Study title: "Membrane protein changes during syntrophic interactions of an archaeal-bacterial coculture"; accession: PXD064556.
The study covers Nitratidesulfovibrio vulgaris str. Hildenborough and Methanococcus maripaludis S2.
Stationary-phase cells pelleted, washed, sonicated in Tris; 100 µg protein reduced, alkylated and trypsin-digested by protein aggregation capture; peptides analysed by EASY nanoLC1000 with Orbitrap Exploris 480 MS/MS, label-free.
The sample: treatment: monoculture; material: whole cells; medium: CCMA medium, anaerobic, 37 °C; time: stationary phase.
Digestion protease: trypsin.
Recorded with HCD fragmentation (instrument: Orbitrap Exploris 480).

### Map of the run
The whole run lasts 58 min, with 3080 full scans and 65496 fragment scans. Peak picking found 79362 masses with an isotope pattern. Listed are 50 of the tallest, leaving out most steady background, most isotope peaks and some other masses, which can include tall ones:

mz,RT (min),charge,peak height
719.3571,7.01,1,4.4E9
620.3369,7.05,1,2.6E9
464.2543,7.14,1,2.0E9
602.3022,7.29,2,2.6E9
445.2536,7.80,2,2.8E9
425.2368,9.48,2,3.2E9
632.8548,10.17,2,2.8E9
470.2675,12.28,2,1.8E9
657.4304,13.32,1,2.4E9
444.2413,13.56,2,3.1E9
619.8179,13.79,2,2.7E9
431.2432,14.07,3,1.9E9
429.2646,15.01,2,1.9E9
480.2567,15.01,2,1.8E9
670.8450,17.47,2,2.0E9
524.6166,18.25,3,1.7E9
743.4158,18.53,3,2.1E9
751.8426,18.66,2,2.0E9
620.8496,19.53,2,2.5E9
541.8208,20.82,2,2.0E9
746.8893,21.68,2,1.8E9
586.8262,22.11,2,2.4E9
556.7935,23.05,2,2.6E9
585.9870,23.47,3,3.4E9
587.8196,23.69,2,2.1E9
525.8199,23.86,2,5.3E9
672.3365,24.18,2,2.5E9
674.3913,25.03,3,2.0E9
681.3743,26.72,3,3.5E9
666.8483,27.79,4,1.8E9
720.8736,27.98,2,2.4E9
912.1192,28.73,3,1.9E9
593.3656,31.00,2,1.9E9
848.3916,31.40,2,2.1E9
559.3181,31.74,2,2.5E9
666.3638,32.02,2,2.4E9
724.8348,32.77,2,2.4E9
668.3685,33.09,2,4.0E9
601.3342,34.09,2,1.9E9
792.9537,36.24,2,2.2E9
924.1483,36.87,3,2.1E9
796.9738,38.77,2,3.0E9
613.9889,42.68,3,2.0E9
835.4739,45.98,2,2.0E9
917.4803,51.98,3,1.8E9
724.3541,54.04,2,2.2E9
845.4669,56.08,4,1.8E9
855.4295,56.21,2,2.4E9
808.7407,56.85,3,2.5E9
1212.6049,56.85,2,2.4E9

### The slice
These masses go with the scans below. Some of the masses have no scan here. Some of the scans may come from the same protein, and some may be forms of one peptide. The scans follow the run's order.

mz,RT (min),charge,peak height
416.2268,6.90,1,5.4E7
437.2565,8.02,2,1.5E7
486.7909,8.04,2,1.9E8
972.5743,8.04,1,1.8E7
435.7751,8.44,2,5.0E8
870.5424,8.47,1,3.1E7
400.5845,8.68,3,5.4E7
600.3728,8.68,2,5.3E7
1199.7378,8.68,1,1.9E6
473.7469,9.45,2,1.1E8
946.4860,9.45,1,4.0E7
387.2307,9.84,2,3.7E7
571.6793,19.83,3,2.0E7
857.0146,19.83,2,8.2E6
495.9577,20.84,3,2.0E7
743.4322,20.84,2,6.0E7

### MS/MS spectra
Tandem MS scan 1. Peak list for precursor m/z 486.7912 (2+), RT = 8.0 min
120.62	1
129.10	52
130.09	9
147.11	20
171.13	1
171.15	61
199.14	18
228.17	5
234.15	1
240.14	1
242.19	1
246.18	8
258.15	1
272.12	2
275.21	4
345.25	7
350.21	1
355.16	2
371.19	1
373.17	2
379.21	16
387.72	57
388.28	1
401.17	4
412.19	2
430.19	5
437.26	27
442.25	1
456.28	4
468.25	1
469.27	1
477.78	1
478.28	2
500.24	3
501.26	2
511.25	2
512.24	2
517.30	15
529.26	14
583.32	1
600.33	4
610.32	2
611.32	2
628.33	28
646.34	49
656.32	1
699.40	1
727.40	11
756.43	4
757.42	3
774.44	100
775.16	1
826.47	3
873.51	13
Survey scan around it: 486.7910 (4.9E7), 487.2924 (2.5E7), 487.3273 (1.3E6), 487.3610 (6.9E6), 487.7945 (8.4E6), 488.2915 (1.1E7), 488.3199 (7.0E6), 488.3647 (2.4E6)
ID: VVKEGDVVK
Reliability: 99%
Also possible: none
Source protein: Large ribosomal subunit protein eL31 (rpl31e, Q6M155)
What each peak is: 147.11 y(1); 246.18 y(2); 345.25 y(3); 517.30 y(5); 646.34 y(6); 774.44 y(7); 387.72 y(7)++; 873.51 y(8); 437.26 y(8)++; 199.14 b(2); 456.28 b(4); 628.33 b(6); 727.40 b(7); 826.47 b(8); 129.10 y(1)-H2O; 130.09 y(1)-NH3; 228.17 y(2)-H2O; 379.21 y(7)-NH3++; 610.32 b(6)-H2O; 171.15 a(2); 600.33 a(6); 699.40 a(7); 477.78 prec-H2O++; 478.28 prec-NH3++; 240.14 int. KE-H2O; 258.15 int. KE; 272.12 int. GDV; 371.19 int. GDVV; 401.17 int. EGDV; 430.19 int. KEGD

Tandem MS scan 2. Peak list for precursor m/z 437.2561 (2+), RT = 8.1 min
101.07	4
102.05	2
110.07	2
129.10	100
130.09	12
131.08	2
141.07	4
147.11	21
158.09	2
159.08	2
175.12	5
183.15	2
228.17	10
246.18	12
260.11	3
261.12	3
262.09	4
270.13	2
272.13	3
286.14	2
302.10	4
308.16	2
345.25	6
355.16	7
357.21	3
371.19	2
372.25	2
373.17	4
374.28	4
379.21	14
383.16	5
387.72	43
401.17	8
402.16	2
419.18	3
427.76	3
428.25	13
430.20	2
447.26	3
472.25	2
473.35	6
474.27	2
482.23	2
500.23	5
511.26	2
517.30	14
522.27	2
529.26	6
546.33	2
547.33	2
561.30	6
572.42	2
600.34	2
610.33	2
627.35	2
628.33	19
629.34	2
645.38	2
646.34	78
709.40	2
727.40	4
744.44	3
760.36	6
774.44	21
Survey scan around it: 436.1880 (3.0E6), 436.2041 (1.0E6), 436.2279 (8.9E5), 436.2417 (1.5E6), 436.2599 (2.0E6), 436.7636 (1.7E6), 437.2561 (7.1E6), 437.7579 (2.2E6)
Compared with scan 1, this peptide measures about 99.07 Da lighter. The two peak together, so the shorter may have broken off the longer in the ion source. Shared peaks include that scan's y(1), y(2), y(3), y(5), y(6), y(7) and y(7)++. Moved by the same mass: scan 1's b(4) to 357.21 (b(3) here), b(6) to 529.26 (b(5) here), b(7) to 628.33 (b(6) here), b(8) to 727.40 (b(7) here).
ID: VKEGDVVK
Reliability: 99%
Also possible: none
Source protein: Large ribosomal subunit protein eL31 (rpl31e, Q6M155)
What each peak is: 147.11 y(1); 246.18 y(2); 345.25 y(3); 517.30 y(5); 646.34 y(6); 774.44 y(7); 387.72 y(7)++; 228.17 b(2); 357.21 b(3); 529.26 b(5); 628.33 b(6); 727.40 b(7); 129.10 y(1)-H2O; 130.09 y(1)-NH3; 379.21 y(7)-NH3++; 428.25 prec-H2O++; 272.13 int. GDV; 371.19 int. GDVV; 401.17 int. EGDV; 102.05 imm(E)

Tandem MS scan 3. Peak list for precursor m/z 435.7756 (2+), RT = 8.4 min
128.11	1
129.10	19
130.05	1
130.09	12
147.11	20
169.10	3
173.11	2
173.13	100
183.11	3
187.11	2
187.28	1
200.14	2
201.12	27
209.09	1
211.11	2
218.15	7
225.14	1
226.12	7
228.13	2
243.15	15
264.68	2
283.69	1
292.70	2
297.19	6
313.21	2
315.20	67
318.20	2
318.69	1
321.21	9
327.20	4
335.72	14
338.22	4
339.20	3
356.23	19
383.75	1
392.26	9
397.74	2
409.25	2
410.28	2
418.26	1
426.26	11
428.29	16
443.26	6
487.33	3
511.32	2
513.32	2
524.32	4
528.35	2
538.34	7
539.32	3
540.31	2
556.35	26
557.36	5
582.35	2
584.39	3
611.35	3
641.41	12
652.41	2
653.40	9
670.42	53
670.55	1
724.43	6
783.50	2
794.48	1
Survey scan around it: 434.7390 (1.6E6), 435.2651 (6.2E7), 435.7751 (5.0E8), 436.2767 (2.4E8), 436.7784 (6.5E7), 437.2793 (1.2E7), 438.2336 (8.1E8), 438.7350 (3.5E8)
ID: SLNKIPAK
Reliability: 99%
Also possible: none
Source protein: Large ribosomal subunit protein eL31 (rpl31e, Q6M155)
What each peak is: 147.11 y(1); 218.15 y(2); 315.20 y(3); 428.29 y(4); 670.42 y(6); 335.72 y(6)++; 392.26 y(7)++; 201.12 b(2); 443.26 b(4); 556.35 b(5); 653.40 b(6); 327.20 b(6)++; 724.43 b(7); 129.10 y(1)-H2O; 130.09 y(1)-NH3; 200.14 y(2)-H2O; 297.19 y(3)-H2O; 410.28 y(4)-H2O; 383.75 y(7)-NH3++; 183.11 b(2)-H2O; 538.34 b(5)-H2O; 539.32 b(5)-NH3; 318.20 b(6)-H2O++; 318.69 b(6)-NH3++; 173.13 a(2); 528.35 a(5); 169.10 int. PA; 228.13 int. LN; 243.15 int. NK; 356.23 int. LNK

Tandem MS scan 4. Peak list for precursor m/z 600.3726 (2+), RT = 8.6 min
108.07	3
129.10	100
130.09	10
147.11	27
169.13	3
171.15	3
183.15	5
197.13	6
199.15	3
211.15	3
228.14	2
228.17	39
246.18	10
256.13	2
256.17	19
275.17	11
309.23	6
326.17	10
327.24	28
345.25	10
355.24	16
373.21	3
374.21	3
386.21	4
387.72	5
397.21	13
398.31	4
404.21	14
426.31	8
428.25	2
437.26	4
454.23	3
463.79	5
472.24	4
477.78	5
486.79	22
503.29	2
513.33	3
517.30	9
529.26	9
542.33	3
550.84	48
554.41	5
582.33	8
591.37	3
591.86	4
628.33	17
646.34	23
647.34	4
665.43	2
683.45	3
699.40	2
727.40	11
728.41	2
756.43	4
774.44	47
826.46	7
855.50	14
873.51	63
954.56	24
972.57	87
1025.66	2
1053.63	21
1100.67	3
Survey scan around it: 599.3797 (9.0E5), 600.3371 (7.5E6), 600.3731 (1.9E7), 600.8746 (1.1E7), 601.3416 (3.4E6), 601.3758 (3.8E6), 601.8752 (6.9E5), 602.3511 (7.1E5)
Relative to scan 1, this peptide measures about 227.16 Da heavier. Shared peaks include scan 1's y(2), y(3), y(5), y(6), y(7), y(7)++, y(8) and y(8)++. Shifted by that mass: scan 1's b(2) to 426.31 (b(4) here), b(4) to 683.45 (b(6) here), b(6) to 855.50 (b(8) here), b(7) to 954.56 (b(9) here), b(8) to 1053.63 (b(10) here).
ID: VKVVKEGDVVK
Reliability: 99%
Also possible: none
Source protein: Large ribosomal subunit protein eL31 (rpl31e, Q6M155)
What each peak is: 147.11 y(1); 246.18 y(2); 345.25 y(3); 517.30 y(5); 646.34 y(6); 774.44 y(7); 387.72 y(7)++; 873.51 y(8); 437.26 y(8)++; 972.57 y(9); 486.79 y(9)++; 1100.67 y(10); 550.84 y(10)++; 228.17 b(2); 327.24 b(3); 426.31 b(4); 554.41 b(5); 683.45 b(6); 855.50 b(8); 428.25 b(8)++; 954.56 b(9); 477.78 b(9)++; 1053.63 b(10); 129.10 y(1)-H2O; 130.09 y(1)-NH3; 628.33 y(6)-H2O; 756.43 y(7)-H2O; 542.33 y(10)-NH3++; 211.15 b(2)-NH3; 309.23 b(3)-H2O; 398.31 a(4); 591.37 prec-H2O++; 591.86 prec-NH3++; 171.15 int. VV-CO; 199.15 int. VV

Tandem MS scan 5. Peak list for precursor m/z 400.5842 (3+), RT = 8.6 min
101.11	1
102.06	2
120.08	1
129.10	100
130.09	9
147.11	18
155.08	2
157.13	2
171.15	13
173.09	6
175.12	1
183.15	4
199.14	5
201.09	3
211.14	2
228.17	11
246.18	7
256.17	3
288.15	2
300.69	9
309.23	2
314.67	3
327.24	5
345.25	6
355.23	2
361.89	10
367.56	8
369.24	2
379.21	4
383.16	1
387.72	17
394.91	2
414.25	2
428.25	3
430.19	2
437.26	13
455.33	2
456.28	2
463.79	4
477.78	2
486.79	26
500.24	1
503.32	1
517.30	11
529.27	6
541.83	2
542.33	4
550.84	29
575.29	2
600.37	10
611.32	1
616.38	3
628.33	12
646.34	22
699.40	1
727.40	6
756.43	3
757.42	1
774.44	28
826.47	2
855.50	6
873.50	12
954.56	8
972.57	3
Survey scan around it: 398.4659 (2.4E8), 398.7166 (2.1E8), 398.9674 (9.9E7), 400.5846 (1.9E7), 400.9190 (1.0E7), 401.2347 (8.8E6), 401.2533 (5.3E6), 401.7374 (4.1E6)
The same neutral mass as scan 4, in a different charge state and at about the same time. Shared peaks include that scan's y(6), y(7), y(7)++, y(8), y(8)++, y(9), y(9)++ and y(10)++.
ID: VKVVKEGDVVK
Reliability: 99%
Also possible: none
Source protein: Large ribosomal subunit protein eL31 (rpl31e, Q6M155)
What each peak is: 147.11 y(1); 246.18 y(2); 345.25 y(3); 517.30 y(5); 646.34 y(6); 774.44 y(7); 387.72 y(7)++; 873.50 y(8); 437.26 y(8)++; 972.57 y(9); 486.79 y(9)++; 550.84 y(10)++; 367.56 y(10)+++; 228.17 b(2); 327.24 b(3); 855.50 b(8); 428.25 b(8)++; 954.56 b(9); 477.78 b(9)++; 129.10 y(1)-H2O; 130.09 y(1)-NH3; 628.33 y(6)-H2O; 756.43 y(7)-H2O; 757.42 y(7)-NH3; 379.21 y(7)-NH3++; 541.83 y(10)-H2O++; 542.33 y(10)-NH3++; 211.14 b(2)-NH3; 309.23 b(3)-H2O; 394.91 prec-NH3+++; 600.37 prec++; 171.15 int. VV-CO; 199.14 int. VV; 430.19 int. KEGD; 455.33 int. KVVK; 456.28 int. VVKE; 101.11 imm(K); 102.06 imm(E)

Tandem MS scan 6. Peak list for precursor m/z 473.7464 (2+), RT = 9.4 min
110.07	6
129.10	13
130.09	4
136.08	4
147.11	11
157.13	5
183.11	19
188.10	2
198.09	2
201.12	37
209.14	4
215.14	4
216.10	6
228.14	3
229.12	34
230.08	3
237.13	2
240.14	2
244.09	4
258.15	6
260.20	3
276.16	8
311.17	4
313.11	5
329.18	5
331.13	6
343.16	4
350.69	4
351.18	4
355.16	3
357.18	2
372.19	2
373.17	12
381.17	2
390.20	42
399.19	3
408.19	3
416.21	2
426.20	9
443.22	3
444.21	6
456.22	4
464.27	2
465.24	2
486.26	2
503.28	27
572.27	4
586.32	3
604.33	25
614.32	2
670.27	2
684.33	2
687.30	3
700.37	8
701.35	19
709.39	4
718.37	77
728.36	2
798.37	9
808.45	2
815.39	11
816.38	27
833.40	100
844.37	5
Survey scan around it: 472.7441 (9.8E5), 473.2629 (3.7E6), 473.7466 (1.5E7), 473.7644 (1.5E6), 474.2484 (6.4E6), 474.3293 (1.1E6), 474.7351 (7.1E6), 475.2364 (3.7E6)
ID: LDNTINEK
Reliability: 99%
Also possible: none
Source protein: Large ribosomal subunit protein eL31 (rpl31e, Q6M155)
What each peak is: 147.11 y(1); 276.16 y(2); 390.20 y(3); 503.28 y(4); 604.33 y(5); 718.37 y(6); 833.40 y(7); 229.12 b(2); 343.16 b(3); 444.21 b(4); 129.10 y(1)-H2O; 130.09 y(1)-NH3; 258.15 y(2)-H2O; 372.19 y(3)-H2O; 373.17 y(3)-NH3; 486.26 y(4)-NH3; 586.32 y(5)-H2O; 700.37 y(6)-H2O; 701.35 y(6)-NH3; 350.69 y(6)-H2O++; 351.18 y(6)-NH3++; 815.39 y(7)-H2O; 816.38 y(7)-NH3; 426.20 b(4)-H2O; 201.12 a(2); 465.24 prec-NH3++; 188.10 int. NT-CO; 198.09 int. NT-H2O; 215.14 int. TI; 216.10 int. NT; 228.14 int. IN; 230.08 int. DN; 244.09 int. NE; 311.17 int. NTI-H2O; 313.11 int. DNT-H2O; 329.18 int. NTI; 331.13 int. DNT; 357.18 int. INE; 443.22 int. NTIN

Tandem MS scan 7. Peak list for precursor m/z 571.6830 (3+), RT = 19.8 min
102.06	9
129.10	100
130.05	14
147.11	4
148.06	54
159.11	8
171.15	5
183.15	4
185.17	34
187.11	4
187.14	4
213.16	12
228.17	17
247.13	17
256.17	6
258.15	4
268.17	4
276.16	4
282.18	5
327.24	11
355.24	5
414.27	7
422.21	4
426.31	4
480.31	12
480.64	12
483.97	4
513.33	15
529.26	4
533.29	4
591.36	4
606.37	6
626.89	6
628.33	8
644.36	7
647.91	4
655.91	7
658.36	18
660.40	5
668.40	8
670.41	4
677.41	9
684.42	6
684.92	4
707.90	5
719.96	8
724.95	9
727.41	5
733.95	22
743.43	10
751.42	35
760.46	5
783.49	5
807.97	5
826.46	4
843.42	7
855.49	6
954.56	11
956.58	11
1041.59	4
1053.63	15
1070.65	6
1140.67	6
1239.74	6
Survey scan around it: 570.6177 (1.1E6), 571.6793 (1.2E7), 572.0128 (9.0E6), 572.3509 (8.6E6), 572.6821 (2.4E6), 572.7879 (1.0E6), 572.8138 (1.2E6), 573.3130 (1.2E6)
Against scan 5, the neutral mass is about 513.30 Da heavier. The peaks in common include that scan's b(2), b(3), b(8) and b(9). Shifted by that mass, divided by the ion's charge: that scan's y(1) to 660.40 (y(6) here), y(7)++ to 644.36 (y(12)++ here), y(9)++ to 743.43 (y(14)++ here).
ID: VKVVKEGDVVKATLVE
Reliability: 90%
Also possible: none
Source protein: Large ribosomal subunit protein eL31 (rpl31e, Q6M155)
What each peak is: 148.06 y(1); 247.13 y(2); 660.40 y(6); 644.36 y(12)++; 743.43 y(14)++; 228.17 b(2); 327.24 b(3); 426.31 b(4); 855.49 b(8); 954.56 b(9); 1053.63 b(10); 591.36 b(11)++; 626.89 b(12)++; 677.41 b(13)++; 733.95 b(14)++; 783.49 b(15)++; 130.05 y(1)-H2O; 668.40 b(13)-H2O++; 724.95 b(14)-H2O++; 414.27 int. KATL; 102.06 imm(E)

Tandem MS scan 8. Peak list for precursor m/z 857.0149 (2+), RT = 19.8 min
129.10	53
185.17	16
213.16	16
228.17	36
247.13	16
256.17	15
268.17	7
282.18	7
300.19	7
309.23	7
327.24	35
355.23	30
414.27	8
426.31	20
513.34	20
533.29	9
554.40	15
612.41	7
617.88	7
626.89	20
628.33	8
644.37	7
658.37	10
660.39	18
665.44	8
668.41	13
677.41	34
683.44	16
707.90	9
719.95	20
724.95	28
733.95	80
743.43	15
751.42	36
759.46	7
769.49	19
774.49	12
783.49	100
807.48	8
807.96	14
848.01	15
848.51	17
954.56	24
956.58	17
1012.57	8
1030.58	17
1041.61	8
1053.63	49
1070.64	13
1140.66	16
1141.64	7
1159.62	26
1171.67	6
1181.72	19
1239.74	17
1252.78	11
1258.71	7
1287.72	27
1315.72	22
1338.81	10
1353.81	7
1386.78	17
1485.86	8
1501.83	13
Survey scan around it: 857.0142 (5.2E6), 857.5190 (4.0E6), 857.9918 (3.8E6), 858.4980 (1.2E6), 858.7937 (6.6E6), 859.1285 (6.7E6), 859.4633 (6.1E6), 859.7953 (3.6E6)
The same neutral mass as scan 7, in a different charge state and at about the same time. Recurring here: scan 7's b(12)++, b(13)++, b(14)++, b(15)++, y(2), y(6), y(12)++ and y(14)++.
ID: VKVVKEGDVVKATLVE
Reliability: 99%
Also possible: none
Source protein: Large ribosomal subunit protein eL31 (rpl31e, Q6M155)
What each peak is: 247.13 y(2); 660.39 y(6); 759.46 y(7); 1030.58 y(10); 1159.62 y(11); 1287.72 y(12); 644.37 y(12)++; 1386.78 y(13); 1485.86 y(14); 743.43 y(14)++; 807.48 y(15)++; 228.17 b(2); 327.24 b(3); 426.31 b(4); 554.40 b(5); 683.44 b(6); 954.56 b(9); 1053.63 b(10); 1181.72 b(11); 1252.78 b(12); 626.89 b(12)++; 1353.81 b(13); 677.41 b(13)++; 733.95 b(14)++; 783.49 b(15)++; 1012.57 y(10)-H2O; 309.23 b(3)-H2O; 665.44 b(6)-H2O; 617.88 b(12)-H2O++; 668.41 b(13)-H2O++; 724.95 b(14)-H2O++; 774.49 b(15)-H2O++; 848.01 prec-H2O++; 848.51 prec-NH3++; 185.17 int. LV-CO; 213.16 int. LV; 414.27 int. KATL

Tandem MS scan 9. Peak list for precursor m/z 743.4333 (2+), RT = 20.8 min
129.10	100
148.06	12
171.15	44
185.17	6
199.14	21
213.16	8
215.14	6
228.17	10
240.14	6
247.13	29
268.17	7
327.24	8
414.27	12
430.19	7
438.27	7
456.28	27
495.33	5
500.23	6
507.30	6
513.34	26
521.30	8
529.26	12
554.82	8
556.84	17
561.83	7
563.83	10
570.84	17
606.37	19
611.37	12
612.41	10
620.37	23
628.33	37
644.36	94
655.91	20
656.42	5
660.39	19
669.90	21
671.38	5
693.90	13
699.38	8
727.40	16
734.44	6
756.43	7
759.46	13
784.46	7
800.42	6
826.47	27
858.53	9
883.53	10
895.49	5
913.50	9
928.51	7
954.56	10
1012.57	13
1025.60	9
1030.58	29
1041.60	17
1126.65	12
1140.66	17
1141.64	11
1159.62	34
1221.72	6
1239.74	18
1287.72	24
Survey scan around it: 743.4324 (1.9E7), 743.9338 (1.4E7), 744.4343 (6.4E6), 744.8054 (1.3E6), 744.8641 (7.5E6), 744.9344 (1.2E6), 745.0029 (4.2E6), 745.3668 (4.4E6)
Compared with scan 8, the neutral mass is about 227.16 Da lighter. Recurring here: that scan's y(2), y(6), y(7), y(10), y(11), y(12) and y(12)++. Moved by the same mass: scan 8's b(4) to 199.14 (b(2) here), b(5) to 327.24 (b(3) here), b(6) to 456.28 (b(4) here), b(9) to 727.40 (b(7) here), b(10) to 826.47 (b(8) here).
ID: VVKEGDVVKATLVE
Reliability: 99%
Also possible: none
Source protein: Large ribosomal subunit protein eL31 (rpl31e, Q6M155)
What each peak is: 148.06 y(1); 247.13 y(2); 660.39 y(6); 759.46 y(7); 858.53 y(8); 1030.58 y(10); 1159.62 y(11); 1287.72 y(12); 644.36 y(12)++; 693.90 y(13)++; 199.14 b(2); 327.24 b(3); 456.28 b(4); 628.33 b(6); 727.40 b(7); 826.47 b(8); 954.56 b(9); 1025.60 b(10); 1126.65 b(11); 563.83 b(11)++; 1239.74 b(12); 620.37 b(12)++; 669.90 b(13)++; 1012.57 y(10)-H2O; 438.27 b(4)-H2O; 554.82 b(11)-H2O++; 1221.72 b(12)-H2O; 611.37 b(12)-H2O++; 171.15 a(2); 185.17 int. LV-CO; 213.16 int. LV; 215.14 int. TL; 228.17 int. VK; 414.27 int. KATL; 430.19 int. KEGD

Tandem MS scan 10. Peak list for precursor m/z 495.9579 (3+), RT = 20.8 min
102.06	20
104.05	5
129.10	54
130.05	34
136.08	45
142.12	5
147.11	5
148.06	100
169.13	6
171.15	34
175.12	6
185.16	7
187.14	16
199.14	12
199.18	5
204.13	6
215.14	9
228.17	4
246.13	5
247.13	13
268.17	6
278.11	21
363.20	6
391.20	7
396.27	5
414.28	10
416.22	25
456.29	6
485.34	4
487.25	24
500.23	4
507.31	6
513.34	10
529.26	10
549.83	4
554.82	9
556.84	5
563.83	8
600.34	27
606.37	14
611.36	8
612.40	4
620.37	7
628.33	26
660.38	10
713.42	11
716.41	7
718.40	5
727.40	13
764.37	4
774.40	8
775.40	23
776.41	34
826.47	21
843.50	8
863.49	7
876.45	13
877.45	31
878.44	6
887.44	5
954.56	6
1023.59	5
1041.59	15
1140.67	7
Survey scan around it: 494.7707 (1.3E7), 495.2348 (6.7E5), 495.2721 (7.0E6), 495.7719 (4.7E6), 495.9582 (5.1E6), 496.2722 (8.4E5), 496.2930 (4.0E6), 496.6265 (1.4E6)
Same neutral mass as scan 9, at another charge and at about the same time. The peaks in common include that scan's b(6), b(7), b(8), b(9), b(11)++, b(12)++, y(1) and y(2).
ID: VVKEGDVVKATLVE
Reliability: 99%
Also possible: none
Source protein: Large ribosomal subunit protein eL31 (rpl31e, Q6M155)
What each peak is: 148.06 y(1); 247.13 y(2); 199.14 b(2); 456.29 b(4); 628.33 b(6); 727.40 b(7); 826.47 b(8); 954.56 b(9); 563.83 b(11)++; 620.37 b(12)++; 130.05 y(1)-H2O; 554.82 b(11)-H2O++; 611.36 b(12)-H2O++; 171.15 a(2); 600.34 a(6); 102.06 imm(E)

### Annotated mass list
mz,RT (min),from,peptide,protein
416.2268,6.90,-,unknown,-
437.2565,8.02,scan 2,VKEGDVVK,rpl31e
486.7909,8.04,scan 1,VVKEGDVVK,rpl31e
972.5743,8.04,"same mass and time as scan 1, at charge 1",VVKEGDVVK,rpl31e
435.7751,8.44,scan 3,SLNKIPAK,rpl31e
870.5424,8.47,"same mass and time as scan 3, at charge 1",SLNKIPAK,rpl31e
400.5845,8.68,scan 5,VKVVKEGDVVK,rpl31e
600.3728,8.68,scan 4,VKVVKEGDVVK,rpl31e
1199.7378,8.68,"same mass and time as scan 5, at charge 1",VKVVKEGDVVK,rpl31e
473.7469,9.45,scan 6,LDNTINEK,rpl31e
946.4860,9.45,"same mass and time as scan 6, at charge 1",LDNTINEK,rpl31e
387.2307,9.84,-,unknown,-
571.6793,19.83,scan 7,VKVVKEGDVVKATLVE,rpl31e
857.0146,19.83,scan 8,VKVVKEGDVVKATLVE,rpl31e
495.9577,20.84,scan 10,VVKEGDVVKATLVE,rpl31e
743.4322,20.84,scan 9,VVKEGDVVKATLVE,rpl31e

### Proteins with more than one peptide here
- Scans 1, 2, 3, 4, 5, 6, 7, 8, 9 and 10: 7 peptides of Large ribosomal subunit protein eL31 (rpl31e, Q6M155). These scans cover residues 46-53, 58-65 and 68-83 of its 83 residues.